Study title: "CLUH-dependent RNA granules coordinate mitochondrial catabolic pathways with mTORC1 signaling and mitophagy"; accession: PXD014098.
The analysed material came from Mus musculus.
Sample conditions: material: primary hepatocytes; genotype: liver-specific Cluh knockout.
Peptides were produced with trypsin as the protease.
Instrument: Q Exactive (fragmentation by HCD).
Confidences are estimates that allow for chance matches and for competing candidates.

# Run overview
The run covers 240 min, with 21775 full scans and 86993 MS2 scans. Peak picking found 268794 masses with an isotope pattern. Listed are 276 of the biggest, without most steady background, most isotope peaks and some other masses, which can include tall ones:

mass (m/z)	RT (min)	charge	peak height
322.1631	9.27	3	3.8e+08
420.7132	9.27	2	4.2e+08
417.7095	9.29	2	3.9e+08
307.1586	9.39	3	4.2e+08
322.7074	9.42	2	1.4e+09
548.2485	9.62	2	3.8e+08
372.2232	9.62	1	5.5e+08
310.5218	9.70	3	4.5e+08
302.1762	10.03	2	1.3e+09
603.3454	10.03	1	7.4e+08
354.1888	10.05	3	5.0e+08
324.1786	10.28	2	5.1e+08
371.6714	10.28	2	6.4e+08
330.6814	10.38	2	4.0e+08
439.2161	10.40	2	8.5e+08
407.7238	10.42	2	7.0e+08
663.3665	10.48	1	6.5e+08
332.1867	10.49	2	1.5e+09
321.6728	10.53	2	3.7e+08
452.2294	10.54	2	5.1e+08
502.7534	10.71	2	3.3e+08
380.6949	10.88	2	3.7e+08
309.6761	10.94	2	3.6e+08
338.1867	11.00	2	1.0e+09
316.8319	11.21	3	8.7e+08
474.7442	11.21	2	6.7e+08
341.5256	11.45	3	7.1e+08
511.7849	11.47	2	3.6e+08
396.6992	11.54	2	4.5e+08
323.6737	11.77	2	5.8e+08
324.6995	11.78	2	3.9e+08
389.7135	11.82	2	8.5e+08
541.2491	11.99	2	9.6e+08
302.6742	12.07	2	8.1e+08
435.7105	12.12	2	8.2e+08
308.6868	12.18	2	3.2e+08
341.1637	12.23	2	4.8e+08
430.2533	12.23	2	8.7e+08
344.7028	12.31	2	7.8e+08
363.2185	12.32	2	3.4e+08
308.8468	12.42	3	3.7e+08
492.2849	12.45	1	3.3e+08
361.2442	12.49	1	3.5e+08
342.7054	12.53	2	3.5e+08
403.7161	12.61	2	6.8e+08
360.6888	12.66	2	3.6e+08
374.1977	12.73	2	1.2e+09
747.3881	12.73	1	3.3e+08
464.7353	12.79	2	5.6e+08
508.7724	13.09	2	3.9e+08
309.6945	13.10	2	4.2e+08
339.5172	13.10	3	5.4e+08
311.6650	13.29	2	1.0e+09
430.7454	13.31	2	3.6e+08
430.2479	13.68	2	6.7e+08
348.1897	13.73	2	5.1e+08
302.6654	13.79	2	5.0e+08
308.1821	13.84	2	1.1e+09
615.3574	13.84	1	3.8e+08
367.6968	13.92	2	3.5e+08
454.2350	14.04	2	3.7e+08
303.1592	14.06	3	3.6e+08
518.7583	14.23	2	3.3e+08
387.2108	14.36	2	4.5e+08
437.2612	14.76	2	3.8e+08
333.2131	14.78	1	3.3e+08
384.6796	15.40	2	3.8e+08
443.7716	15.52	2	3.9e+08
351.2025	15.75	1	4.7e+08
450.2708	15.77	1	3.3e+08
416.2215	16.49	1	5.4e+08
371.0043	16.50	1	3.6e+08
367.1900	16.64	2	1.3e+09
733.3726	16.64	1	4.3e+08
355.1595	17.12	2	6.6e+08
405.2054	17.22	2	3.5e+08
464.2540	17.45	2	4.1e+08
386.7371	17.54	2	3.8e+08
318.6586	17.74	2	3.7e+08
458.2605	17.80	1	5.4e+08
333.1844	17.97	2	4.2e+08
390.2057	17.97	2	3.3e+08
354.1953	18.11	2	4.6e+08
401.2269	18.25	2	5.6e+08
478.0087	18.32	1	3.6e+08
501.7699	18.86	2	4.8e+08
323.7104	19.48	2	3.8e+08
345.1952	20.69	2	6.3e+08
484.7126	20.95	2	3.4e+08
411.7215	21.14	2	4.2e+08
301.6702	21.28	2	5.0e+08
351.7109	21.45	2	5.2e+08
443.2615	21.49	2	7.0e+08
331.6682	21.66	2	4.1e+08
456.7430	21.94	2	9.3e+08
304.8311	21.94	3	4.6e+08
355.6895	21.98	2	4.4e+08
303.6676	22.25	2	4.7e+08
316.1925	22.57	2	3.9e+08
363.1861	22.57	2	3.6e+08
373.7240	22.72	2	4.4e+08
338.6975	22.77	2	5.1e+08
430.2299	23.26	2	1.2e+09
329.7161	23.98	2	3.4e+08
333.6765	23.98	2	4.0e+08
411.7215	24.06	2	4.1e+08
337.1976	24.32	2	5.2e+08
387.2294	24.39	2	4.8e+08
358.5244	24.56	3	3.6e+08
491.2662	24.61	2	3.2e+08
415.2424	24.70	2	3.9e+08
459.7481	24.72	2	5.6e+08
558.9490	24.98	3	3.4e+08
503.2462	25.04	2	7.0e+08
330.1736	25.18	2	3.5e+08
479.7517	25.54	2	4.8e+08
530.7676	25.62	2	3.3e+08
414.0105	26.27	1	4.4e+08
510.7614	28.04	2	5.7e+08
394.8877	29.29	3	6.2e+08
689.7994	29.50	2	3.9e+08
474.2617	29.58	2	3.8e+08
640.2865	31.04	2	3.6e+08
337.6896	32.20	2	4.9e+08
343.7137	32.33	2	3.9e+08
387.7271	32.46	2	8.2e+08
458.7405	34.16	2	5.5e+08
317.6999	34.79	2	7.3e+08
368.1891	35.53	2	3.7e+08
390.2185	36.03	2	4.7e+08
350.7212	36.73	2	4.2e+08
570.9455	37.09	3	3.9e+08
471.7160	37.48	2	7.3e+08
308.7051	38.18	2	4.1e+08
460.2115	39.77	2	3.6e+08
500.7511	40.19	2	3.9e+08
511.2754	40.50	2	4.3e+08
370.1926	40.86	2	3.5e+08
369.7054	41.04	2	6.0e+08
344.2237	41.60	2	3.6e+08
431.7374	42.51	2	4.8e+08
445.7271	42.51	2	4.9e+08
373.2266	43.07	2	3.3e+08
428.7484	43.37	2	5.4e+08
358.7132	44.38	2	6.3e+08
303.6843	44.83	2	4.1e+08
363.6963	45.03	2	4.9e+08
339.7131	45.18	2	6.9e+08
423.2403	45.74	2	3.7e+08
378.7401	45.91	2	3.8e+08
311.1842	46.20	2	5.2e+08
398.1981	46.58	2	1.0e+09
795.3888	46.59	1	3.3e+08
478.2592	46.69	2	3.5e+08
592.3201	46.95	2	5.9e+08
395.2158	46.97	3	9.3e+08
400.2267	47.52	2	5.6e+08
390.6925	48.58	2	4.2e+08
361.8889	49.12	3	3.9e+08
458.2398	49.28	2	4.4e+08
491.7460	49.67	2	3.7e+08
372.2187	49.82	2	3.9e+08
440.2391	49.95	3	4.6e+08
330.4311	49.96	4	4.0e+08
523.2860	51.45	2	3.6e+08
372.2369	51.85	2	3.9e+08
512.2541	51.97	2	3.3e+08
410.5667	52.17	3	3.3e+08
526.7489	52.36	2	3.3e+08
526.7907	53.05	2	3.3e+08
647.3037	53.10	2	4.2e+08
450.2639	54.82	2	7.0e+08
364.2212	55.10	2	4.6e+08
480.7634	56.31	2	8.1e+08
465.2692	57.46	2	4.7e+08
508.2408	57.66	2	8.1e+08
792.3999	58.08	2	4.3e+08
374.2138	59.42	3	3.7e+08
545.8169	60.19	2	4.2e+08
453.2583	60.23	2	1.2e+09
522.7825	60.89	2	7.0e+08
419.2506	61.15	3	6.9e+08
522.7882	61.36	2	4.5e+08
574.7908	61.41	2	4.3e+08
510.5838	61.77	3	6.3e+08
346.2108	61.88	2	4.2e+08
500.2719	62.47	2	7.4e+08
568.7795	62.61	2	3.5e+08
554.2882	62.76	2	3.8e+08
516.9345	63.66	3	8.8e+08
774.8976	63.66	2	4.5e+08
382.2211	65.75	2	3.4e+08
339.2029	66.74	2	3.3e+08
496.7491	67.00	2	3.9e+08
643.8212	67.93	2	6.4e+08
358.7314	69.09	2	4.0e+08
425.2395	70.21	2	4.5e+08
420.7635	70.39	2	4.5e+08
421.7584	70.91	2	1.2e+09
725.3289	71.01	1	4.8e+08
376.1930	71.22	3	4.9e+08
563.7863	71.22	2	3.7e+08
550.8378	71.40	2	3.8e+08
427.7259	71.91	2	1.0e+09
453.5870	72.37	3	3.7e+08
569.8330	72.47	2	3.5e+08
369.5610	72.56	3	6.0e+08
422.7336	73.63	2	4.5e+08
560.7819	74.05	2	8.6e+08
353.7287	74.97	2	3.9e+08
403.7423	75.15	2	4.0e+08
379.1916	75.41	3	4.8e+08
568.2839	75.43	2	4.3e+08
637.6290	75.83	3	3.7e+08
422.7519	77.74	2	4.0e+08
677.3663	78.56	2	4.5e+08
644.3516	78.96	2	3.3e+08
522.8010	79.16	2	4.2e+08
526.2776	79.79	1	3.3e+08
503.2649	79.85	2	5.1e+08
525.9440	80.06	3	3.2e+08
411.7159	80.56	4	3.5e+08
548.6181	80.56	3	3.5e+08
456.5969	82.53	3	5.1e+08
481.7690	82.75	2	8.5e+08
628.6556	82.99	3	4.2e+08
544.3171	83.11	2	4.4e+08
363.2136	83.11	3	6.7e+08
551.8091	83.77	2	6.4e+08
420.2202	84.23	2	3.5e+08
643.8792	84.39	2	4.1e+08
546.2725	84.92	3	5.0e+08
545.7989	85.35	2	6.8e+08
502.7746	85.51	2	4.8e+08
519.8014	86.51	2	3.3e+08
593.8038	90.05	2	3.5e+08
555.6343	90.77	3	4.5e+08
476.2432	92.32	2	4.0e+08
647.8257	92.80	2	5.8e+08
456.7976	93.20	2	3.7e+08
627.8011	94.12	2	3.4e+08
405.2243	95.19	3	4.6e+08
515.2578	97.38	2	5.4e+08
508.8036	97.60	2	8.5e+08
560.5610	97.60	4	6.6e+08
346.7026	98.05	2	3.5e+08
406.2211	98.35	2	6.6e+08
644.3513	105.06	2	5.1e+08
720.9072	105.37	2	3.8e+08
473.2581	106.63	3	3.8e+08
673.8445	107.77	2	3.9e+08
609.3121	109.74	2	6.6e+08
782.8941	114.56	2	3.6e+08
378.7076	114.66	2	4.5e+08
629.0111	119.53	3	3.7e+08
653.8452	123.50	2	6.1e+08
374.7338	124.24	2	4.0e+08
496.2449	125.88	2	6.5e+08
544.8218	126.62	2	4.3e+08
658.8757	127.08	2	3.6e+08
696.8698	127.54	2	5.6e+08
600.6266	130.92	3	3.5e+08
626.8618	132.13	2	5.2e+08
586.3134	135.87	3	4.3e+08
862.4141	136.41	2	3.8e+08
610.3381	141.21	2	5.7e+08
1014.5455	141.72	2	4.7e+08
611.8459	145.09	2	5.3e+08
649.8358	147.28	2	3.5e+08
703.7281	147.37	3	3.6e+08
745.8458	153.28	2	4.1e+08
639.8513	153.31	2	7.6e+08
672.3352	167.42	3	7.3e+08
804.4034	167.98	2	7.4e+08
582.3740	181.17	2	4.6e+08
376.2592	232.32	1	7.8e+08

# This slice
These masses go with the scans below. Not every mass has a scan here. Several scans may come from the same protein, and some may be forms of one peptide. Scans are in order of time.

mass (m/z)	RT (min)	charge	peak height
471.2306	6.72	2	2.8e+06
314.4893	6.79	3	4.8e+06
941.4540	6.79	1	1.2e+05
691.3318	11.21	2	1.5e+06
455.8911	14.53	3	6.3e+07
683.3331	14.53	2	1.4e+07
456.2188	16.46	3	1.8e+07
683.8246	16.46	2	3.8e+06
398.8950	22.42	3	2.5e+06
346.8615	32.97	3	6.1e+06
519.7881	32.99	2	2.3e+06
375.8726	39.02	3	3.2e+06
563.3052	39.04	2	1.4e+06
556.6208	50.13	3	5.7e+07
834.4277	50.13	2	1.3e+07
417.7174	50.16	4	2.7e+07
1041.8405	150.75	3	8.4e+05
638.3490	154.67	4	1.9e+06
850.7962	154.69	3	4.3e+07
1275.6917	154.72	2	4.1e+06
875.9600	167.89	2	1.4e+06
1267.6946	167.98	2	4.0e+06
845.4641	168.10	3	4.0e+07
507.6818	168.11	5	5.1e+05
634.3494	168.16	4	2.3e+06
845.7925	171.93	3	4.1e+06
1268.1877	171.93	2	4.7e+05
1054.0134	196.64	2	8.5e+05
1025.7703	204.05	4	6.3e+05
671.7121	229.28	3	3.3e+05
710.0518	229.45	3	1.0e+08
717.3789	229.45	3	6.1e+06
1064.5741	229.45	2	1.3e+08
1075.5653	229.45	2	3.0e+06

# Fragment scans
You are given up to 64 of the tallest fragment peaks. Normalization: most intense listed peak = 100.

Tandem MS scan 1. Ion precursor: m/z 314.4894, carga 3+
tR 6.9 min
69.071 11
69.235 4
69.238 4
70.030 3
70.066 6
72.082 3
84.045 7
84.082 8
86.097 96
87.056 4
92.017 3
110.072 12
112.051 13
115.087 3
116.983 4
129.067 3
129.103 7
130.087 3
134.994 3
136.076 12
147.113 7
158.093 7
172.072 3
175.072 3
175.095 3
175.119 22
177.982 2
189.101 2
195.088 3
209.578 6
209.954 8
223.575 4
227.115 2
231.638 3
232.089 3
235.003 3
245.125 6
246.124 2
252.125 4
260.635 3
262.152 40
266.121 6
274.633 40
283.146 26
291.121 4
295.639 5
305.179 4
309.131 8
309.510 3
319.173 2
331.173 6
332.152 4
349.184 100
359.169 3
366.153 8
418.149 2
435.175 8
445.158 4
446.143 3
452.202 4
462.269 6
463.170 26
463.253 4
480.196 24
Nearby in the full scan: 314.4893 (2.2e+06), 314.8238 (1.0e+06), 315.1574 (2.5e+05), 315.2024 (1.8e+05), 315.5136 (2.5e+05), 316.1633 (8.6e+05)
Possible sequences:
* GNHGNISSR | confident, 99%
From: 3-ketoacyl-CoA thiolase B, peroxisomal (Acaa1b, Q8VCH0)
What each peak is:
* 175.119 = y1
* 262.152 = y2
* 349.184 = y3
* 175.095 = y3^2+
* 462.269 = y4
* 231.638 = y4^2+
* 172.072 = b2
* 309.131 = b3
* 366.153 = b4
* 480.196 = b5
* 158.093 = y1-NH3
* 245.125 = y2-NH3
* 331.173 = y3-H2O
* 291.121 = b3-H2O
* 463.170 = b5-NH3
* 232.089 = b5-NH3^2+
* 452.202 = a5
* 175.072 = SS internal
* 195.088 = HG internal
* 86.097 = imm(L/I)
* 87.056 = imm(N)
* 110.072 = imm(H)

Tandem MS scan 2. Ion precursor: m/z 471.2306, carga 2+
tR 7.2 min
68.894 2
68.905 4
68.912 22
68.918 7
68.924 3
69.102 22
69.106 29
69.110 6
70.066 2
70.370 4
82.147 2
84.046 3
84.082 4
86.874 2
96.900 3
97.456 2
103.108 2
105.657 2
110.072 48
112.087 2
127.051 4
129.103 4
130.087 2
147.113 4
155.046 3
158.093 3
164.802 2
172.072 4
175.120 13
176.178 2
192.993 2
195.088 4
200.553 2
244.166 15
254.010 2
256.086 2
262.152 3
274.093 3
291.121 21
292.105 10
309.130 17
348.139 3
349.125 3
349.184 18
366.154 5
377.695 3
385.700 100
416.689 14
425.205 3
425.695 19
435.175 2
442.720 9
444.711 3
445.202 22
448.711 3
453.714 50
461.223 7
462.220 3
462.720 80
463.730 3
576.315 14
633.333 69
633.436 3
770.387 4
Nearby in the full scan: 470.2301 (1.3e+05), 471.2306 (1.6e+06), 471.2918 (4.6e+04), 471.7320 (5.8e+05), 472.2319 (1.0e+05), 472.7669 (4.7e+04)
The same neutral mass as scan 1, in a different charge state and at about the same time. Shared peaks include that scan's b2, b3, b4, y1, y2 and y3.
Possible sequences:
* GNHGNISSR | confident, 99%
From: 3-ketoacyl-CoA thiolase B, peroxisomal (Acaa1b, Q8VCH0)
What each peak is:
* 175.120 = y1
* 262.152 = y2
* 349.184 = y3
* 576.315 = y5
* 633.333 = y6
* 770.387 = y7
* 385.700 = y7^2+
* 442.720 = y8^2+
* 172.072 = b2
* 309.130 = b3
* 366.154 = b4
* 158.093 = y1-NH3
* 155.046 = b2-NH3
* 291.121 = b3-H2O
* 292.105 = b3-NH3
* 348.139 = b4-H2O
* 349.125 = b4-NH3
* 462.220 = parent-H2O^2+
* 462.720 = parent-NH3^2+
* 195.088 = HG internal
* 110.072 = imm(H)
* 112.087 = imm(R-NH3)

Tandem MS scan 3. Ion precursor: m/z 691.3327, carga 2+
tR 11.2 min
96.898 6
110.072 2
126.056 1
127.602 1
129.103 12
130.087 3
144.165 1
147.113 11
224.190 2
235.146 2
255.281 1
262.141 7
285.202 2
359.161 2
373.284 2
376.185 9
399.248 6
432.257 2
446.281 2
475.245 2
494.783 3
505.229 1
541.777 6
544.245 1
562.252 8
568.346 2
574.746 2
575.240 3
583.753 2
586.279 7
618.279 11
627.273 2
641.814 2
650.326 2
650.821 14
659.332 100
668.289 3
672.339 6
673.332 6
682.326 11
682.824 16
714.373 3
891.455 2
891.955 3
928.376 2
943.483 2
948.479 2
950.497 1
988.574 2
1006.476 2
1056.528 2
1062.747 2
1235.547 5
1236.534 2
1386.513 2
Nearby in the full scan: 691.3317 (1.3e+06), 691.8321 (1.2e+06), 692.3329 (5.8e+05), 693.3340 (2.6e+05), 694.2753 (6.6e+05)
Possible sequences:
* RKNPAM(+15.99)YENDK | confident, 99%
From: Cytochrome b-c1 complex subunit 8 (Uqcrq, Q9CQ69)
What each peak is:
* 147.113 = y1
* 262.141 = y2
* 376.185 = y3
* 505.229 = y4
* 668.289 = y5
* 285.202 = b2
* 399.248 = b3
* 714.373 = b6
* 1006.476 = b8
* 1235.547 = b10
* 618.279 = b10^2+
* 129.103 = y1-H2O
* 130.087 = y1-NH3
* 359.161 = y3-NH3
* 1056.528 = b9-CH4SO
* 659.332 = parent-CH4SO^2+
* 682.326 = parent-H2O^2+
* 682.824 = parent-NH3^2+

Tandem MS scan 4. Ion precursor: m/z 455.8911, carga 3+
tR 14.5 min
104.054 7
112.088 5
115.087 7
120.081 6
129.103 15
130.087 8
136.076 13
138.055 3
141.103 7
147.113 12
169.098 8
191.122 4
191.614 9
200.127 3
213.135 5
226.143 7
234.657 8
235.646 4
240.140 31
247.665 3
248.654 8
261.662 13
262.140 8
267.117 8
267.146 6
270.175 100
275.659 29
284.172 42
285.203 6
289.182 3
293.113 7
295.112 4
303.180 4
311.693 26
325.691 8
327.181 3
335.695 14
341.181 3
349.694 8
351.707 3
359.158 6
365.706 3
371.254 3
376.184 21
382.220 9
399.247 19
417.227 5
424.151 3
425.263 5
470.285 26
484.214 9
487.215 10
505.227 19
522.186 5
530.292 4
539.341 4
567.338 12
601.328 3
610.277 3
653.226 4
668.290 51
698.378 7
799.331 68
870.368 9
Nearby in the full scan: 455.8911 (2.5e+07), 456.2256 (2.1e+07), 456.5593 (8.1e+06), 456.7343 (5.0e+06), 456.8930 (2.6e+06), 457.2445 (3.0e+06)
Relative to scan 3, the neutral mass is about 16.00 Da lighter. Shared peaks include that scan's b2, b3, y1, y2, y3, y4 and y5. Moved by the same mass, divided by the ion's charge: scan 3's b6 to 698.378, b10^2+ to 610.277.
Possible sequences:
* RKNPAMYENDK | confident, 99%
From: Cytochrome b-c1 complex subunit 8 (Uqcrq, Q9CQ69)
What each peak is:
* 147.113 = y1
* 262.140 = y2
* 376.184 = y3
* 505.227 = y4
* 668.290 = y5
* 799.331 = y6
* 870.368 = y7
* 484.214 = y8^2+
* 285.203 = b2
* 399.247 = b3
* 200.127 = b3^2+
* 248.654 = b4^2+
* 567.338 = b5
* 284.172 = b5^2+
* 698.378 = b6
* 349.694 = b6^2+
* 610.277 = b10^2+
* 129.103 = y1-H2O
* 130.087 = y1-NH3
* 359.158 = y3-NH3
* 487.215 = y4-H2O
* 382.220 = b3-NH3
* 191.122 = b3-H2O^2+
* 191.614 = b3-NH3^2+
* 240.140 = b4-NH3^2+
* 275.659 = b5-NH3^2+
* 341.181 = b6-NH3^2+
* 371.254 = a3
* 539.341 = a5
* 141.103 = PA-CO internal
* 169.098 = PA internal
* 267.117 = MY-CO internal
* 293.113 = YE internal
* 295.112 = MY internal
* 522.186 = YEND internal
* 104.054 = imm(M)
* 112.088 = imm(R-NH3)
* 136.076 = imm(Y)

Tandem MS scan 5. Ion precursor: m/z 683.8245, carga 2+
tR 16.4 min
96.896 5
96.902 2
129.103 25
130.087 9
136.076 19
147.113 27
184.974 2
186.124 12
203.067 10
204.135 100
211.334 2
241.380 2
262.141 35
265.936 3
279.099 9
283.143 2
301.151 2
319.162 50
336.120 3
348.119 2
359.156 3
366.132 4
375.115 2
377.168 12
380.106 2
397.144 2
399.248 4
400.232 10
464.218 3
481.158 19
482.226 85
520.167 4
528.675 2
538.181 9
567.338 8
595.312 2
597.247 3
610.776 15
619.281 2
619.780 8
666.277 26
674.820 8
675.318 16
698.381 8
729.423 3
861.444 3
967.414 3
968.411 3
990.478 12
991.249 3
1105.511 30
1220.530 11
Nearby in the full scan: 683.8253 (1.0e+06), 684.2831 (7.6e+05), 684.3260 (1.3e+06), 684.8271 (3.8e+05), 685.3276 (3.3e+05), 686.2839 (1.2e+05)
Compared with scan 4, the neutral mass is about 0.98 Da heavier. Shared peaks include that scan's b3, b5, b6, y1 and y2. Moved by the same mass, divided by the ion's charge: that scan's b10^2+ to 610.776, y3 to 377.168.
Possible sequences:
* RKNPAMYEN(+0.98)DK | confident, 99%
From: Cytochrome b-c1 complex subunit 8 (Uqcrq, Q9CQ69)
What each peak is:
* 147.113 = y1
* 262.141 = y2
* 377.168 = y3
* 968.411 = y8
* 399.248 = b3
* 567.338 = b5
* 698.381 = b6
* 861.444 = b7
* 990.478 = b8
* 1105.511 = b9
* 1220.530 = b10
* 610.776 = b10^2+
* 129.103 = y1-H2O
* 130.087 = y1-NH3
* 359.156 = y3-H2O
* 674.820 = parent-H2O^2+
* 675.318 = parent-NH3^2+
* 283.143 = NPA internal
* 136.076 = imm(Y)

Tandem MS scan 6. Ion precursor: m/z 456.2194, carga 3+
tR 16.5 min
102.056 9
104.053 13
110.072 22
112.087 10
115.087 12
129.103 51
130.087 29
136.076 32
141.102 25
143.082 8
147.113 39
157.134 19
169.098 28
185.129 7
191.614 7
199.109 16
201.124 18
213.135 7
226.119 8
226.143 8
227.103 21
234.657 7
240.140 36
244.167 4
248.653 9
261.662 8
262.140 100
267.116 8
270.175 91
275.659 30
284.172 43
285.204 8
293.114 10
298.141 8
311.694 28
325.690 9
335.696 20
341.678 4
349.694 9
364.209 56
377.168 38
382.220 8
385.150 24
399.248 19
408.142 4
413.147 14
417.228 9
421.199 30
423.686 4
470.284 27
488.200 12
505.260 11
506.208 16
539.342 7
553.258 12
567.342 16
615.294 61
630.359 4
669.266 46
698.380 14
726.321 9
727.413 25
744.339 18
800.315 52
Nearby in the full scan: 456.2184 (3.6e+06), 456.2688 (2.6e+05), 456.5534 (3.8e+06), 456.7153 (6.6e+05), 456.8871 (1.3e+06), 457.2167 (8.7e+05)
The same neutral mass as scan 5, in a different charge state and at about the same time. The peaks in common include that scan's b3, b5, b6, y1, y2 and y3.
Possible sequences:
* RKNPAMYEN(+0.98)DK | confident, 99%
From: Cytochrome b-c1 complex subunit 8 (Uqcrq, Q9CQ69)
What each peak is:
* 147.113 = y1
* 262.140 = y2
* 377.168 = y3
* 506.208 = y4
* 669.266 = y5
* 800.315 = y6
* 285.204 = b2
* 399.248 = b3
* 248.653 = b4^2+
* 567.342 = b5
* 284.172 = b5^2+
* 698.380 = b6
* 349.694 = b6^2+
* 553.258 = b9^2+
* 129.103 = y1-H2O
* 130.087 = y1-NH3
* 488.200 = y4-H2O
* 382.220 = b3-NH3
* 191.614 = b3-NH3^2+
* 240.140 = b4-NH3^2+
* 275.659 = b5-NH3^2+
* 539.342 = a5
* 141.102 = PA-CO internal
* 169.098 = PA internal
* 293.114 = YE internal
* 408.142 = YEN(+0.98) internal
* 102.056 = imm(E)
* 104.053 = imm(M)
* 112.087 = imm(R-NH3)
* 136.076 = imm(Y)

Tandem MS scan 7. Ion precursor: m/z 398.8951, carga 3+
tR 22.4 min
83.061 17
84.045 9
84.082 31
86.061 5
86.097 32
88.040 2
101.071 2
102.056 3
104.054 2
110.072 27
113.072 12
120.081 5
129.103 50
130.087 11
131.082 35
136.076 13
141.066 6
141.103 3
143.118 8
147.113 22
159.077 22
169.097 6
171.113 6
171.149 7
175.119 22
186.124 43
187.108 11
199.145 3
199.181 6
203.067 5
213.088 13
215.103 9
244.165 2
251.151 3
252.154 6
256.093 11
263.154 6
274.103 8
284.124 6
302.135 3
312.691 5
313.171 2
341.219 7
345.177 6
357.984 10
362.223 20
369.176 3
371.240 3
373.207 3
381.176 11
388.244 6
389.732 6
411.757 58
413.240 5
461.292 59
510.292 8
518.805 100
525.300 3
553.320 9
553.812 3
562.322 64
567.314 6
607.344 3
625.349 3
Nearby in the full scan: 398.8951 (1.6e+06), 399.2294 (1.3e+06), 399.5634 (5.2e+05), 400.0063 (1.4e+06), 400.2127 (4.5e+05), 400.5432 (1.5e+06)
Possible sequences:
* ASDVVVVHGRR | confident, 99%
From: 3-ketoacyl-CoA thiolase B, peroxisomal (Acaa1b, Q8VCH0) (or a close relative)
What each peak is:
* 175.119 = y1
* 388.244 = y3
* 525.300 = y4
* 263.154 = y4^2+
* 312.691 = y5^2+
* 362.223 = y6^2+
* 411.757 = y7^2+
* 461.292 = y8^2+
* 518.805 = y9^2+
* 562.322 = y10^2+
* 159.077 = b2
* 274.103 = b3
* 607.344 = y5-NH3
* 510.292 = y9-NH3^2+
* 553.320 = y10-H2O^2+
* 553.812 = y10-NH3^2+
* 141.066 = b2-H2O
* 256.093 = b3-H2O
* 131.082 = a2
* 171.149 = VV-CO internal
* 187.108 = DV-CO internal
* 199.145 = VV internal
* 203.067 = SD internal
* 215.103 = DV internal
* 284.124 = SDV-H2O internal
* 302.135 = SDV internal
* 413.240 = DVVV internal
* 88.040 = imm(D)
* 110.072 = imm(H)

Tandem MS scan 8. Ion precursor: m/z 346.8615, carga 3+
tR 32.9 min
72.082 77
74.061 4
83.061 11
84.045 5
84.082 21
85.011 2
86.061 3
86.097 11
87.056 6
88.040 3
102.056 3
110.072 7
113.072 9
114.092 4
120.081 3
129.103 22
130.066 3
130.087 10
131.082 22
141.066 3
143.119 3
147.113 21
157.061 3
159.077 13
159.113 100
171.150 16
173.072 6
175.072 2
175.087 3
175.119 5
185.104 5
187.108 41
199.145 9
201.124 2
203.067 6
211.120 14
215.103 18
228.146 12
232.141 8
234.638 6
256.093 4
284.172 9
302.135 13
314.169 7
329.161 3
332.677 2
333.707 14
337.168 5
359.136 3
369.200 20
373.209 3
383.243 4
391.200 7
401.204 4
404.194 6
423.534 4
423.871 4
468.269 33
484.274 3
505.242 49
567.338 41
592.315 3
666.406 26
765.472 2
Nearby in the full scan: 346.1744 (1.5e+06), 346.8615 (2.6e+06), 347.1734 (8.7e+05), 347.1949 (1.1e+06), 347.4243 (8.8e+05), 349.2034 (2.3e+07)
Relative to scan 7, this peptide measures about 156.10 Da lighter. The peaks in common include that scan's b2 and y1. Shifted by that mass, divided by the ion's charge: that scan's y3 to 232.141 (y2 here), y4 to 369.200 (y3 here), y4^2+ to 185.104 (y3^2+ here), y5^2+ to 234.638 (y4^2+ here), y6^2+ to 284.172 (y5^2+ here).
Possible sequences:
* ASDVVVVHGR | confident, 99%
From: 3-ketoacyl-CoA thiolase B, peroxisomal (Acaa1b, Q8VCH0) (or a close relative)
What each peak is:
* 175.119 = y1
* 232.141 = y2
* 369.200 = y3
* 185.104 = y3^2+
* 468.269 = y4
* 234.638 = y4^2+
* 567.338 = y5
* 284.172 = y5^2+
* 666.406 = y6
* 333.707 = y6^2+
* 765.472 = y7
* 383.243 = y7^2+
* 484.274 = y9^2+
* 159.077 = b2
* 141.066 = b2-H2O
* 256.093 = b3-H2O
* 131.082 = a2
* 302.135 = SDV internal
* 314.169 = DVV internal
* 401.204 = SDVV internal
* 72.082 = imm(V)
* 88.040 = imm(D)
* 110.072 = imm(H)

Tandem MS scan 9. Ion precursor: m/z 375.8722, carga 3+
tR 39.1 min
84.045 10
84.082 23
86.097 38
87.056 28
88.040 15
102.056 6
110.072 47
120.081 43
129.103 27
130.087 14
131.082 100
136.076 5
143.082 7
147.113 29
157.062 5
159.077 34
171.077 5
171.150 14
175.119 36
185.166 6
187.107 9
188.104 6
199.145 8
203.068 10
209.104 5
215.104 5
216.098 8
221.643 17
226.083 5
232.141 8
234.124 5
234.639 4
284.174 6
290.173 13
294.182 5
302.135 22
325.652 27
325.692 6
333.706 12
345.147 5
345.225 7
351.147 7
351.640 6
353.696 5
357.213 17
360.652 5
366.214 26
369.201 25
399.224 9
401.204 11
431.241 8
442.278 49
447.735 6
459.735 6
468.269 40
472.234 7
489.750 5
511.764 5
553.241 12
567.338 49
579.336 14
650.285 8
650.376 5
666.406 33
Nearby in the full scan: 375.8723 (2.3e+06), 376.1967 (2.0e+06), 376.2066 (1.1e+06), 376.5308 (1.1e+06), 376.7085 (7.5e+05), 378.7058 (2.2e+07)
Relative to scan 8, this peptide measures about 87.03 Da heavier. The peaks in common include that scan's y2, y3, y4, y4^2+, y5, y5^2+, y6 and y6^2+.
Possible sequences:
* SASDVVVVHGR | confident, 99%
From: 3-ketoacyl-CoA thiolase B, peroxisomal (Acaa1b, Q8VCH0) (or a close relative)
What each peak is:
* 175.119 = y1
* 232.141 = y2
* 369.201 = y3
* 468.269 = y4
* 234.639 = y4^2+
* 567.338 = y5
* 284.174 = y5^2+
* 666.406 = y6
* 333.706 = y6^2+
* 159.077 = b2
* 447.735 = b9^2+
* 131.082 = a2
* 302.135 = SDV internal
* 401.204 = SDVV internal
* 88.040 = imm(D)
* 110.072 = imm(H)

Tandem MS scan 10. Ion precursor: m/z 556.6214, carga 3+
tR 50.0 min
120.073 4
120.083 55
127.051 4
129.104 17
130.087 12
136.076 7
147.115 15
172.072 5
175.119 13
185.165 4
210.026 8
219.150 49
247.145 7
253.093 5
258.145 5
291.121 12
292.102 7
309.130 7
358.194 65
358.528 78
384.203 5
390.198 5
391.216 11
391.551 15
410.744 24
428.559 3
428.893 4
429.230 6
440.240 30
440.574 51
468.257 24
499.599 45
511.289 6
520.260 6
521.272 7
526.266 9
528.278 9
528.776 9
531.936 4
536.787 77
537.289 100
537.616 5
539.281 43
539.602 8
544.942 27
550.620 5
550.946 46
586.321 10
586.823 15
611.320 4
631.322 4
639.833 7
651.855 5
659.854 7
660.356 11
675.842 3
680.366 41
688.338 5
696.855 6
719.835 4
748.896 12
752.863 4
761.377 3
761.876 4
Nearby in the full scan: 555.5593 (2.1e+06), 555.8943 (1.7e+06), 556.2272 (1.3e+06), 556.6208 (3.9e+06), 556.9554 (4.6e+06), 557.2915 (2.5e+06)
Against scan 2, the neutral mass is about 726.40 Da heavier. The peaks in common include that scan's b2 and b3. Shifted by that mass, divided by the ion's charge: scan 2's y7^2+ to 748.896 (y13^2+ here).
Possible sequences:
* GNHGNISSRLLENEK | probable, 90%
From: 3-ketoacyl-CoA thiolase B, peroxisomal (Acaa1b, Q8VCH0)
What each peak is:
* 147.115 = y1
* 390.198 = y3
* 651.855 = y11^2+
* 680.366 = y12^2+
* 748.896 = y13^2+
* 499.599 = y13^3+
* 537.616 = y14^3+
* 172.072 = b2
* 309.130 = b3
* 639.833 = b12^2+
* 696.855 = b13^2+
* 761.377 = b14^2+
* 130.087 = y1-NH3
* 258.145 = y2-H2O
* 586.321 = y10-NH3^2+
* 291.121 = b3-H2O
* 292.102 = b3-NH3
* 631.322 = b12-NH3^2+
* 688.338 = b13-NH3^2+
* 752.863 = b14-NH3^2+
* 550.620 = parent-H2O^3+
* 550.946 = parent-NH3^3+
* 761.876 = b14^2+ M+1

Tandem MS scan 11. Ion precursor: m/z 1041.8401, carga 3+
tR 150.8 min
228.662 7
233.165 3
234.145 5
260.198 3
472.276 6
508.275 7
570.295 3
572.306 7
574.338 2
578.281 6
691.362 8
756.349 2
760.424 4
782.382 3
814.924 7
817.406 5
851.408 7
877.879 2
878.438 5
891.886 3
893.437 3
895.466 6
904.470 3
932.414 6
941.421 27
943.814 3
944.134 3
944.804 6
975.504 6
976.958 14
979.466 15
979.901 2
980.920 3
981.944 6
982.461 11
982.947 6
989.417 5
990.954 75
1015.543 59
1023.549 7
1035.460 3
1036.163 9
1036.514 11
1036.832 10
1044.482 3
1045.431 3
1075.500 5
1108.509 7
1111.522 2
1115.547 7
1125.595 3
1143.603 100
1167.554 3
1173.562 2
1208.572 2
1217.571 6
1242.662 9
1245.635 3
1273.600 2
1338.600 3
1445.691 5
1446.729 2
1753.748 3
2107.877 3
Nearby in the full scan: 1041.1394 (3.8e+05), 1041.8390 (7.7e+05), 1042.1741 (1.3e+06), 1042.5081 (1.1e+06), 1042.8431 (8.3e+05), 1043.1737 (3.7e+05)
Possible sequences: no confident match

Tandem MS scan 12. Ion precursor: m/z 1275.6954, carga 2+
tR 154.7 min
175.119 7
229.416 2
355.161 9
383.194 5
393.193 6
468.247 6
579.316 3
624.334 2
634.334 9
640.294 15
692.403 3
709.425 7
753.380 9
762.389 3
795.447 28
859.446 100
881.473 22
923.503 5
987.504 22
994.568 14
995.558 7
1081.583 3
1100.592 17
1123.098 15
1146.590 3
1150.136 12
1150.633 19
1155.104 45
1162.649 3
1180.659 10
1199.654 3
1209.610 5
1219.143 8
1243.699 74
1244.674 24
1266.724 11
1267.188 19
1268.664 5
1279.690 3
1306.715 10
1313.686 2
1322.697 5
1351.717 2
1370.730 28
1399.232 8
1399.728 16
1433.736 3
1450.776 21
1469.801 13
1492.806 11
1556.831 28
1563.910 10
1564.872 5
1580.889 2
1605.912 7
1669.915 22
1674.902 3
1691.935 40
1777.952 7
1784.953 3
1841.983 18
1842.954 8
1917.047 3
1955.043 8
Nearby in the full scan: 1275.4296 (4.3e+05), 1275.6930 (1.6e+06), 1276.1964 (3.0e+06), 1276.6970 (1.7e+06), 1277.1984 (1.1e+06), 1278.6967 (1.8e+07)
Possible sequences:
* LKPEQLGDISVGNVLQPGAGAIM(+15.99)AR | confident, 99%
From: 3-ketoacyl-CoA thiolase B, peroxisomal (Acaa1b, Q8VCH0)
What each peak is:
* 175.119 = y1
* 393.193 = y3
* 634.334 = y6
* 762.389 = y8
* 859.446 = y9
* 987.504 = y10
* 1100.592 = y11
* 1199.654 = y12
* 1313.686 = y13
* 1370.730 = y14
* 1469.801 = y15
* 1556.831 = y16
* 1669.915 = y17
* 1784.953 = y18
* 1841.983 = y19
* 1955.043 = y20
* 1155.104 = y23^2+
* 1219.143 = y24^2+
* 709.425 = b6
* 881.473 = b8
* 994.568 = b9
* 1081.583 = b10
* 1180.659 = b11
* 1351.717 = b13
* 1450.776 = b14
* 1691.935 = b16
* 923.503 = b18^2+
* 1917.047 = b19
* 795.447 = y9-CH4SO
* 1605.912 = y17-CH4SO
* 1777.952 = y19-CH4SO
* 1123.098 = y23-CH4SO^2+
* 1146.590 = y23-NH3^2+
* 579.316 = b5-NH3
* 692.403 = b6-NH3
* 1162.649 = b11-H2O
* 1433.736 = b14-NH3
* 1674.902 = b16-NH3
* 1243.699 = parent-CH4SO^2+
* 1267.188 = parent-NH3^2+
* 355.161 = PEQ internal
* 468.247 = PEQL internal
* 640.294 = PEQLGD internal

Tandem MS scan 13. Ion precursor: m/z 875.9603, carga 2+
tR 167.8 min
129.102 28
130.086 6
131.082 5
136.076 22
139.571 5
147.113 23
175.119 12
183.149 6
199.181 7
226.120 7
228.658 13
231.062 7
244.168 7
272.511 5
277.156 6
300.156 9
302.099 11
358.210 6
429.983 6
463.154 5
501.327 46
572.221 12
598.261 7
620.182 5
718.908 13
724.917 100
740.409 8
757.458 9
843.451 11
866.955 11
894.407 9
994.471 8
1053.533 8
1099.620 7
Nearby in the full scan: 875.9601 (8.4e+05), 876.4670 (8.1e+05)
Possible sequences: not identified

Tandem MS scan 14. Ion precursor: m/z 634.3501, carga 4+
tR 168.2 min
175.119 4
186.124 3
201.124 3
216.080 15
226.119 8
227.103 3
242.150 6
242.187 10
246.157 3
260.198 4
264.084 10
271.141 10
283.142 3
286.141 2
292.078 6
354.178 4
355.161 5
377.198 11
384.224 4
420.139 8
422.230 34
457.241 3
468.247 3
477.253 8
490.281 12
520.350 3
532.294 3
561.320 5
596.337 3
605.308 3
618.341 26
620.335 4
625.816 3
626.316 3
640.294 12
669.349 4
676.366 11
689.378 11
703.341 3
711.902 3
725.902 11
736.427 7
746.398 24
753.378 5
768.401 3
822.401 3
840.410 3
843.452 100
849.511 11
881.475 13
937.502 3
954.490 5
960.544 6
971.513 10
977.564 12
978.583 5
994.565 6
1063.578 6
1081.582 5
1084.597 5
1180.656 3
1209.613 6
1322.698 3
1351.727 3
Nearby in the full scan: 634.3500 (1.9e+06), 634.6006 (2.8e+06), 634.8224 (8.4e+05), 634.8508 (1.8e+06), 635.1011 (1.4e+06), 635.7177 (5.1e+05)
Against scan 12, the neutral mass is about 16.00 Da lighter. Shared peaks include that scan's b8, b9, b10, b11, b13 and y1. Shifted by that mass: scan 12's y3 to 377.198, y6 to 618.341, y8 to 746.398, y9 to 843.452, y10 to 971.513.
Possible sequences:
* LKPEQLGDISVGNVLQPGAGAIMAR | confident, 99%
From: 3-ketoacyl-CoA thiolase B, peroxisomal (Acaa1b, Q8VCH0)
What each peak is:
* 175.119 = y1
* 246.157 = y2
* 377.198 = y3
* 490.281 = y4
* 561.320 = y5
* 618.341 = y6
* 689.378 = y7
* 746.398 = y8
* 843.452 = y9
* 422.230 = y9^2+
* 971.513 = y10
* 1084.597 = y11
* 242.187 = b2
* 596.337 = b5
* 881.475 = b8
* 994.565 = b9
* 1081.582 = b10
* 1180.656 = b11
* 1351.727 = b13
* 676.366 = b13^2+
* 725.902 = b14^2+
* 954.490 = y10-NH3
* 669.349 = y14-NH3^2+
* 1063.578 = b10-H2O
* 532.294 = b10-H2O^2+
* 201.124 = IS internal
* 226.119 = QP internal
* 227.103 = PE internal
* 242.150 = QL internal
* 271.141 = VGN internal
* 283.142 = QPG internal
* 286.141 = LGD internal
* 354.178 = QPGA internal
* 355.161 = PEQ internal
* 384.224 = GNVL internal
* 468.247 = PEQL internal
* 640.294 = PEQLGD internal

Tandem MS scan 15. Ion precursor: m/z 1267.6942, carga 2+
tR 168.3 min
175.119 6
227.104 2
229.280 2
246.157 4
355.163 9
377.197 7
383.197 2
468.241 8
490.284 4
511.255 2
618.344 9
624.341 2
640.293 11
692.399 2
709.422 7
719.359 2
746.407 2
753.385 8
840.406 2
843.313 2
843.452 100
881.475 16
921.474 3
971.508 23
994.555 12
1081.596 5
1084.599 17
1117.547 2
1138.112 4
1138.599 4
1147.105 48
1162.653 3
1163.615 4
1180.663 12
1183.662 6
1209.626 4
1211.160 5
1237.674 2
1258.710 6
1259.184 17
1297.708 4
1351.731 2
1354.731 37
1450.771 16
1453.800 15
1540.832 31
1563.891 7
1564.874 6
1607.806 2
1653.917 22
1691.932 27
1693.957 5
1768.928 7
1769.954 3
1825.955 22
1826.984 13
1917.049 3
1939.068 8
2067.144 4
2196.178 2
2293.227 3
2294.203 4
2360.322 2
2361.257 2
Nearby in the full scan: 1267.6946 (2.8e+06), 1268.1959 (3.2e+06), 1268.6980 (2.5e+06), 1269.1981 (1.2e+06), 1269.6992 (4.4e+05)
The same neutral mass as scan 14, in a different charge state and at about the same time. Recurring here: that scan's y2, y3, y4, y6, y8, y9, y10 and y11.
Possible sequences:
* LKPEQLGDISVGNVLQPGAGAIMAR | confident, 99%
From: 3-ketoacyl-CoA thiolase B, peroxisomal (Acaa1b, Q8VCH0)
What each peak is:
* 175.119 = y1
* 246.157 = y2
* 377.197 = y3
* 490.284 = y4
* 618.344 = y6
* 746.407 = y8
* 843.452 = y9
* 971.508 = y10
* 1084.599 = y11
* 1183.662 = y12
* 1297.708 = y13
* 1354.731 = y14
* 1453.800 = y15
* 1540.832 = y16
* 1653.917 = y17
* 1768.928 = y18
* 1825.955 = y19
* 1939.068 = y20
* 2196.178 = y22
* 2293.227 = y23
* 1147.105 = y23^2+
* 1211.160 = y24^2+
* 709.422 = b6
* 881.475 = b8
* 994.555 = b9
* 1081.596 = b10
* 1180.663 = b11
* 1237.674 = b12
* 1351.731 = b13
* 1450.771 = b14
* 1563.891 = b15
* 1691.932 = b16
* 1917.049 = b19
* 1138.112 = y23-H2O^2+
* 1138.599 = y23-NH3^2+
* 692.399 = b6-NH3
* 1162.653 = b11-H2O
* 1163.615 = b11-NH3
* 1258.710 = parent-H2O^2+
* 1259.184 = parent-NH3^2+
* 227.104 = PE internal
* 355.163 = PEQ internal
* 640.293 = PEQLGD internal

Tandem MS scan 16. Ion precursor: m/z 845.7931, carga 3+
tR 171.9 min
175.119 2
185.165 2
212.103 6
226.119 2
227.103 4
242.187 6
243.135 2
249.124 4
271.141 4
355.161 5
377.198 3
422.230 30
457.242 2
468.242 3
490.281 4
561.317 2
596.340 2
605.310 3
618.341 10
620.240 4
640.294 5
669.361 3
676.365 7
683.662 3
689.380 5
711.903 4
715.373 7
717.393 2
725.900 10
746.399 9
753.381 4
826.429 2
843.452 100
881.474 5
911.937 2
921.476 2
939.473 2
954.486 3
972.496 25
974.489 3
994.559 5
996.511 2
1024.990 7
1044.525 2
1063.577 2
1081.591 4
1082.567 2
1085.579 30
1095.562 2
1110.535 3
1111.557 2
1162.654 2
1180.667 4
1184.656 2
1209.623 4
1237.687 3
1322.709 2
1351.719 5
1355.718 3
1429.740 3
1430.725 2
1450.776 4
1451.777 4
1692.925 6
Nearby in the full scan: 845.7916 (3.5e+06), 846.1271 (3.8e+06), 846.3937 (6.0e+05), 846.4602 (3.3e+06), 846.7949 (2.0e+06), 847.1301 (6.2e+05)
Against scan 15, the neutral mass is about 0.98 Da heavier. The peaks in common include that scan's b12, b13, y1, y3, y4, y6, y8 and y9. Moved by the same mass: scan 15's b16 to 1692.925, y10 to 972.496, y11 to 1085.579, y12 to 1184.656, y14 to 1355.718.
Possible sequences:
* LKPEQLGDISVGNVLQ(+0.98)PGAGAIMAR | confident, 99%
From: 3-ketoacyl-CoA thiolase B, peroxisomal (Acaa1b, Q8VCH0)
What each peak is:
* 175.119 = y1
* 377.198 = y3
* 490.281 = y4
* 561.317 = y5
* 618.341 = y6
* 689.380 = y7
* 746.399 = y8
* 843.452 = y9
* 422.230 = y9^2+
* 972.496 = y10
* 1085.579 = y11
* 1184.656 = y12
* 1355.718 = y14
* 242.187 = b2
* 596.340 = b5
* 881.474 = b8
* 994.559 = b9
* 1081.591 = b10
* 1180.667 = b11
* 1237.687 = b12
* 1351.719 = b13
* 676.365 = b13^2+
* 725.900 = b14^2+
* 1692.925 = b16
* 826.429 = y9-NH3
* 1063.577 = b10-H2O
* 1162.654 = b11-H2O
* 717.393 = b14-NH3^2+
* 226.119 = PGA internal
* 227.103 = PE internal
* 243.135 = LQ(+0.98) internal
* 271.141 = VGN internal
* 355.161 = PEQ internal
* 640.294 = PEQLGD internal

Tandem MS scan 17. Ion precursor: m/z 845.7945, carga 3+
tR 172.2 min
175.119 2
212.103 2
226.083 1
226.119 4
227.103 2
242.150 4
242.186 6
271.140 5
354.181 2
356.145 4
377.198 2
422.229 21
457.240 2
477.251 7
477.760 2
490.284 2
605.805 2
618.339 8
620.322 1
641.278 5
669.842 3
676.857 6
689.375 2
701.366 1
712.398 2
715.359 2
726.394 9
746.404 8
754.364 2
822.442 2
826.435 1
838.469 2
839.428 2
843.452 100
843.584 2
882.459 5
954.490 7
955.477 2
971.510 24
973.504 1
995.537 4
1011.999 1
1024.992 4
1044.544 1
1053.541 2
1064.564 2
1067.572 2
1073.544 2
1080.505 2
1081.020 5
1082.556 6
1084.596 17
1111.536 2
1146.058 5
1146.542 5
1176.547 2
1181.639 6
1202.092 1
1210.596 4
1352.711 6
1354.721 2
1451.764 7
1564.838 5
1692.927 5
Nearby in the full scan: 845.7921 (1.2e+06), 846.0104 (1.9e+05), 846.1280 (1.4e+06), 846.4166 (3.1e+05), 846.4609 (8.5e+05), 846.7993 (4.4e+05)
Same precursor as scan 16 and at about the same time. A modification may sit on another residue here, which would move the fragments between the two sites. Shared peaks include that scan's y1, y3, y4, y6, y7, y8, y9 and y9^2+.
Possible sequences:
* LKPEQ(+0.98)LGDISVGNVLQPGAGAIMAR | probable, 90%
From: 3-ketoacyl-CoA thiolase B, peroxisomal (Acaa1b, Q8VCH0)
What each peak is:
* 175.119 = y1
* 377.198 = y3
* 490.284 = y4
* 618.339 = y6
* 689.375 = y7
* 746.404 = y8
* 843.452 = y9
* 422.229 = y9^2+
* 971.510 = y10
* 1084.596 = y11
* 1354.721 = y14
* 242.186 = b2
* 882.459 = b8
* 995.537 = b9
* 1082.556 = b10
* 1181.639 = b11
* 1352.711 = b13
* 676.857 = b13^2+
* 1451.764 = b14
* 726.394 = b14^2+
* 1564.838 = b15
* 1692.927 = b16
* 826.435 = y9-NH3
* 954.490 = y10-NH3
* 1067.572 = y11-NH3
* 1064.564 = b10-H2O
* 226.119 = QP internal
* 227.103 = PE internal
* 242.150 = LQ internal
* 271.140 = VGN internal
* 356.145 = PEQ(+0.98) internal
* 641.278 = PEQ(+0.98)LGD internal

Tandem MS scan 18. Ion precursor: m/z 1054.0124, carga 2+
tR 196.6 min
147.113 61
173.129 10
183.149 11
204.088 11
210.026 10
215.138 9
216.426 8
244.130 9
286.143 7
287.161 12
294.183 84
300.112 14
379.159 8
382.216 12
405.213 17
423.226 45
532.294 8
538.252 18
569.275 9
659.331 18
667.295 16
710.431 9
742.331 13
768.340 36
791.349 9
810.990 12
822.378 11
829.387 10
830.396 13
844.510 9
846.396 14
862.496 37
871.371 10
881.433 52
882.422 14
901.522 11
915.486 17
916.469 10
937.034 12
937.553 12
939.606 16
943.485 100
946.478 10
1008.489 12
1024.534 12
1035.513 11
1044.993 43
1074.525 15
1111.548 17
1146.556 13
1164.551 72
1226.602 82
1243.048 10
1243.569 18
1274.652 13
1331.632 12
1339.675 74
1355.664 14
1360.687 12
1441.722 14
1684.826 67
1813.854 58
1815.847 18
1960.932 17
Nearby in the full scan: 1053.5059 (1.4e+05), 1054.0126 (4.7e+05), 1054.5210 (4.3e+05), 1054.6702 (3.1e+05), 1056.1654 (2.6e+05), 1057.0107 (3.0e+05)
Possible sequences:
* C(+39.99)RLFVGNLPADITEDEFK | likely, 75%
* something unlisted | unlikely, 25%
From: Splicing factor, proline- and glutamine-rich (Sfpq, Q8VIJ6), if the peptide is right
What each peak is:
* 147.113 = y1
* 294.183 = y2
* 423.226 = y3
* 538.252 = y4
* 667.295 = y5
* 768.340 = y6
* 881.433 = y7
* 1164.551 = y10
* 300.112 = b2
* 659.331 = b5
* 830.396 = b7
* 943.485 = b8
* 1226.602 = b11
* 1339.675 = b12
* 1684.826 = b15
* 1813.854 = b16
* 1960.932 = b17
* 405.213 = y3-H2O
* 915.486 = a8
* 1044.993 = parent-H2O^2+
* 215.138 = IT internal

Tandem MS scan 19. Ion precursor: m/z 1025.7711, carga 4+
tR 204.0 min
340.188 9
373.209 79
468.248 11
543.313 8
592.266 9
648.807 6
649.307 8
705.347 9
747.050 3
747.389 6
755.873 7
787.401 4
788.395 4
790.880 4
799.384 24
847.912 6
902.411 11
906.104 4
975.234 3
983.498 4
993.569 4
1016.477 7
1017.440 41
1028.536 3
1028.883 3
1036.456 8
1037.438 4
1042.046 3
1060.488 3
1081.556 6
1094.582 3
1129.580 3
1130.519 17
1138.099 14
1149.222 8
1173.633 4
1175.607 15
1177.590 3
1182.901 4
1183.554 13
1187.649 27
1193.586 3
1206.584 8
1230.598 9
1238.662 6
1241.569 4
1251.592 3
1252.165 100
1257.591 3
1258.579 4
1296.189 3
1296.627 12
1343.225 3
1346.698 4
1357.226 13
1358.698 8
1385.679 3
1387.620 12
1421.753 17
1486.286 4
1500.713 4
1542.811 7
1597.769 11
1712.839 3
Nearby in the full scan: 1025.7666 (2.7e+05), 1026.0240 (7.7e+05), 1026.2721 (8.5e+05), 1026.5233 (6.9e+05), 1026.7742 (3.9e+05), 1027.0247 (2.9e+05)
Possible sequences:
* AFERC(+57.02)SEGVFLLTTTPRPVIVEPLEQLDDEDGLPEK | confident, 99%
From: Splicing factor, proline- and glutamine-rich (Sfpq, Q8VIJ6)
What each peak is:
* 373.209 = y3
* 543.313 = y5
* 902.411 = y8
* 1017.440 = y9
* 1130.519 = y10
* 1258.579 = y11
* 1387.620 = y12
* 1500.713 = y13
* 1597.769 = y14
* 799.384 = y14^2+
* 1036.456 = b9
* 592.266 = b10^2+
* 648.807 = b11^2+
* 705.347 = b12^2+
* 755.873 = b13^2+
* 1712.839 = b15
* 983.498 = b17^2+
* 1081.556 = b19^2+
* 1138.099 = b20^2+
* 1187.649 = b21^2+
* 1252.165 = b22^2+
* 1357.226 = b24^2+
* 1421.753 = b25^2+
* 1028.536 = b27^3+
* 1241.569 = y11-NH3
* 790.880 = y14-NH3^2+
* 847.912 = b15-H2O^2+
* 1129.580 = b20-NH3^2+
* 340.188 = EPL internal
* 468.248 = PLEQ internal
* 649.307 = b11^2+ M+1

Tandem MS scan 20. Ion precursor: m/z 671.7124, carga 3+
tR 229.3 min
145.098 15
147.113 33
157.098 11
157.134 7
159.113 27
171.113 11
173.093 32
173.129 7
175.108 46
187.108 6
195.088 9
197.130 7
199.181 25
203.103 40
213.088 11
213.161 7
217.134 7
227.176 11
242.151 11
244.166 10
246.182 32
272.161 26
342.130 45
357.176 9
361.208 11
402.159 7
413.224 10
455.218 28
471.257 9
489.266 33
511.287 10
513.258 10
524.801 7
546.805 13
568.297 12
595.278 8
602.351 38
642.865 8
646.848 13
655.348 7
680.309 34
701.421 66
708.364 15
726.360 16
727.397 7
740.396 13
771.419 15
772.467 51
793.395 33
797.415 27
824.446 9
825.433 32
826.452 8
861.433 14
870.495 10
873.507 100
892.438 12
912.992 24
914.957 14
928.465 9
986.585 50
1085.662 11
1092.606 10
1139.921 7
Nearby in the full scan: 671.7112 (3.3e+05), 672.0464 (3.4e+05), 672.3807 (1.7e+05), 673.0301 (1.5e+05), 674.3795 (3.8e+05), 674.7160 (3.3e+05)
Possible sequences:
* TTPDELLSAVLTAVLQDVK | confident, 99%
From: 3-ketoacyl-CoA thiolase B, peroxisomal (Acaa1b, Q8VCH0)
What each peak is:
* 147.113 = y1
* 246.182 = y2
* 361.208 = y3
* 489.266 = y4
* 602.351 = y5
* 701.421 = y6
* 873.507 = y8
* 986.585 = y9
* 1085.662 = y10
* 203.103 = b2
* 928.465 = b9
* 471.257 = y4-H2O
* 175.108 = a2
* 272.161 = a3
* 145.098 = TA-CO internal
* 171.113 = AV internal
* 173.093 = TA internal
* 199.181 = LL-CO internal
* 213.088 = PD internal
* 213.161 = VL internal
* 227.176 = LL internal
* 242.151 = LQ internal
* 342.130 = PDE internal
* 357.176 = LQD internal
* 455.218 = PDEL internal
* 568.297 = PDELL internal

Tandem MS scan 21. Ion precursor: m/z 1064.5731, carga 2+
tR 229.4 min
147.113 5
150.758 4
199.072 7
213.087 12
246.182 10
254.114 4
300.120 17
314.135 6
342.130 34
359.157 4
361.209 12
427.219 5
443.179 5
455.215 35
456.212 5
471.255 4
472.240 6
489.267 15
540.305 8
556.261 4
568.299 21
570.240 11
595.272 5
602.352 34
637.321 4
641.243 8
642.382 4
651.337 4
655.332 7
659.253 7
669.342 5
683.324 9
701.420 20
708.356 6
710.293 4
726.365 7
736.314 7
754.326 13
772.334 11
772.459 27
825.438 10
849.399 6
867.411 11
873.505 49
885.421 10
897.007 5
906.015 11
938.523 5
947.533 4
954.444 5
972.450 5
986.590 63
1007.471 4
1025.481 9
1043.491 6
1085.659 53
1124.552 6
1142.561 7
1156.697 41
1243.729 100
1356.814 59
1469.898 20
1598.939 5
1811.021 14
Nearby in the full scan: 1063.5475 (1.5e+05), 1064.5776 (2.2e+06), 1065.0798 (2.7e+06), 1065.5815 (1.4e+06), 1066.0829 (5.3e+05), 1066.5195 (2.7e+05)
Relative to scan 20, this peptide measures about 115.02 Da heavier. The peaks in common include that scan's y2, y3, y4, y5, y6, y8, y9 and y10. Moved by the same mass: that scan's b9 to 1043.491 (b10 here).
Possible sequences:
* DTTPDELLSAVLTAVLQDVK | confident, 99%
From: 3-ketoacyl-CoA thiolase B, peroxisomal (Acaa1b, Q8VCH0)
What each peak is:
* 147.113 = y1
* 246.182 = y2
* 361.209 = y3
* 489.267 = y4
* 602.352 = y5
* 701.420 = y6
* 772.459 = y7
* 873.505 = y8
* 986.590 = y9
* 1085.659 = y10
* 1156.697 = y11
* 1243.729 = y12
* 1356.814 = y13
* 1469.898 = y14
* 1598.939 = y15
* 1811.021 = y17
* 906.015 = y17^2+
* 659.253 = b6
* 772.334 = b7
* 885.421 = b8
* 972.450 = b9
* 1043.491 = b10
* 1142.561 = b11
* 471.255 = y4-H2O
* 472.240 = y4-NH3
* 897.007 = y17-H2O^2+
* 947.533 = y18-H2O^2+
* 199.072 = b2-H2O
* 300.120 = b3-H2O
* 641.243 = b6-H2O
* 754.326 = b7-H2O
* 867.411 = b8-H2O
* 954.444 = b9-H2O
* 1025.481 = b10-H2O
* 1124.552 = b11-H2O
* 213.087 = PD internal
* 314.135 = TPD internal
* 342.130 = PDE internal
* 443.179 = TPDE internal
* 455.215 = PDEL internal
* 568.299 = PDELL internal
* 655.332 = PDELLS internal

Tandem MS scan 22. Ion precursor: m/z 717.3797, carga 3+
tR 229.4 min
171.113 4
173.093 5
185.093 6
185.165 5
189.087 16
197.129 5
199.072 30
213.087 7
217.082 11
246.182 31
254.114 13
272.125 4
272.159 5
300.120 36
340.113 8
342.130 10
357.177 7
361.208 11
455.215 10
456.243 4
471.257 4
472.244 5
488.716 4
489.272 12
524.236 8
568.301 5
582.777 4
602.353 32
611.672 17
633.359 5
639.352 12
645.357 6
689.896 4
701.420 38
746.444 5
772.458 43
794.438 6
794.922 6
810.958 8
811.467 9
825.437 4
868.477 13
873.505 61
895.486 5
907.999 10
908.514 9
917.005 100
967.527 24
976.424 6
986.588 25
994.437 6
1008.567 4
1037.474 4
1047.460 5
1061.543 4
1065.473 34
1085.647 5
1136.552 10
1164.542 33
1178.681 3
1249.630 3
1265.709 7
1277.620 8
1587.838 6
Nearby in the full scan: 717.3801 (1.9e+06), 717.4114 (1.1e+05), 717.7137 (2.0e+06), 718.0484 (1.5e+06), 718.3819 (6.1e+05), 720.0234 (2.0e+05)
Possible sequences: unidentified

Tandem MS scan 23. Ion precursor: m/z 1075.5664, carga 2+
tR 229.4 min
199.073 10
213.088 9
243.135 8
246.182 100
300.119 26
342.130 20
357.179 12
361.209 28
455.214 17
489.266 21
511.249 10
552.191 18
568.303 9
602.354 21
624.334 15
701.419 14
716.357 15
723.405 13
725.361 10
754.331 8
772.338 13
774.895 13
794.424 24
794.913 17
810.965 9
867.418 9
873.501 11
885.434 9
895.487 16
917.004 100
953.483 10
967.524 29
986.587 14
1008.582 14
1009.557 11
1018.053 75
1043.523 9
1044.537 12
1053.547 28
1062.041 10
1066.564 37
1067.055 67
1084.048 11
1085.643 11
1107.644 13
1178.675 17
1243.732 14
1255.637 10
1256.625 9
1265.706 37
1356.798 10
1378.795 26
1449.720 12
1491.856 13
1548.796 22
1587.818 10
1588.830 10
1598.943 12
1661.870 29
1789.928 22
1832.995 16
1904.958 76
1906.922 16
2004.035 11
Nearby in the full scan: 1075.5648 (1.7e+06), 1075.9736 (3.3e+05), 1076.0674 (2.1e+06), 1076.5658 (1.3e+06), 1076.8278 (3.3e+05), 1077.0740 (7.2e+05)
Possible sequences: none found

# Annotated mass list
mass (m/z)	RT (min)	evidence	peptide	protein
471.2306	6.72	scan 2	GNHGNISSR	Acaa1b
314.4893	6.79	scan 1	GNHGNISSR	Acaa1b
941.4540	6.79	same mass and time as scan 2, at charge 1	GNHGNISSR	Acaa1b
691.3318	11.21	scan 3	RKNPAM(+15.99)YENDK	Uqcrq
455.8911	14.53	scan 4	RKNPAMYENDK	Uqcrq
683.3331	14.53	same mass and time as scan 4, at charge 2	RKNPAMYENDK	Uqcrq
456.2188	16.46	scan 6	RKNPAMYEN(+0.98)DK	Uqcrq
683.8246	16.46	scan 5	RKNPAMYEN(+0.98)DK	Uqcrq
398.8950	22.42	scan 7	ASDVVVVHGRR	Acaa1b (or a close relative)
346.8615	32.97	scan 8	ASDVVVVHGR	Acaa1b (or a close relative)
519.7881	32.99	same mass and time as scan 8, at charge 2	ASDVVVVHGR	Acaa1b (or a close relative)
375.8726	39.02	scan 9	SASDVVVVHGR	Acaa1b (or a close relative)
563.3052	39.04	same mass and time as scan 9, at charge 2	SASDVVVVHGR	Acaa1b (or a close relative)
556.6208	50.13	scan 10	GNHGNISSRLLENEK	Acaa1b
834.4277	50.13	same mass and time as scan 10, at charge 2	GNHGNISSRLLENEK	Acaa1b
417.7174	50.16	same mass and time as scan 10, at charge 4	GNHGNISSRLLENEK	Acaa1b
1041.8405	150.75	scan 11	no label	-
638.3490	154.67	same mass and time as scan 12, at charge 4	LKPEQLGDISVGNVLQPGAGAIM(+15.99)AR	Acaa1b
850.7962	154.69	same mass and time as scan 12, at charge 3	LKPEQLGDISVGNVLQPGAGAIM(+15.99)AR	Acaa1b
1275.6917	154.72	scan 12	LKPEQLGDISVGNVLQPGAGAIM(+15.99)AR	Acaa1b
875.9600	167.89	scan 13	no label	-
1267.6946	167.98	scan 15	LKPEQLGDISVGNVLQPGAGAIMAR	Acaa1b
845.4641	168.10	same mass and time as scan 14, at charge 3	LKPEQLGDISVGNVLQPGAGAIMAR	Acaa1b
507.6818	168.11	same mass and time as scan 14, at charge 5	LKPEQLGDISVGNVLQPGAGAIMAR	Acaa1b
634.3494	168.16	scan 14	LKPEQLGDISVGNVLQPGAGAIMAR	Acaa1b
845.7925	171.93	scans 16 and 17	LKPEQLGDISVGNVLQ(+0.98)PGAGAIMAR	Acaa1b
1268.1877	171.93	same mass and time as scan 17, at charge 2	LKPEQ(+0.98)LGDISVGNVLQPGAGAIMAR	Acaa1b
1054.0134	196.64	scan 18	C(+39.99)RLFVGNLPADITEDEFK (uncertain)	Sfpq, if the peptide is right
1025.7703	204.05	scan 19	AFERC(+57.02)SEGVFLLTTTPRPVIVEPLEQLDDEDGLPEK	Sfpq
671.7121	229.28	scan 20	TTPDELLSAVLTAVLQDVK	Acaa1b
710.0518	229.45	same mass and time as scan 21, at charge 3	DTTPDELLSAVLTAVLQDVK	Acaa1b
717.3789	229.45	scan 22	no label	-
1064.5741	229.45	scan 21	DTTPDELLSAVLTAVLQDVK	Acaa1b
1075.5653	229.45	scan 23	no label	-

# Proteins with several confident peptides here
- Scans 1, 2, 7, 8, 9, 10, 12, 14, 15, 16, 17, 20 and 21: 8 peptides of 3-ketoacyl-CoA thiolase B, peroxisomal (Acaa1b, Q8VCH0). These scans cover residues 34-45, 58-102 and 159-173 of its 424 residues. 3 of the peptides could also come from a close relative.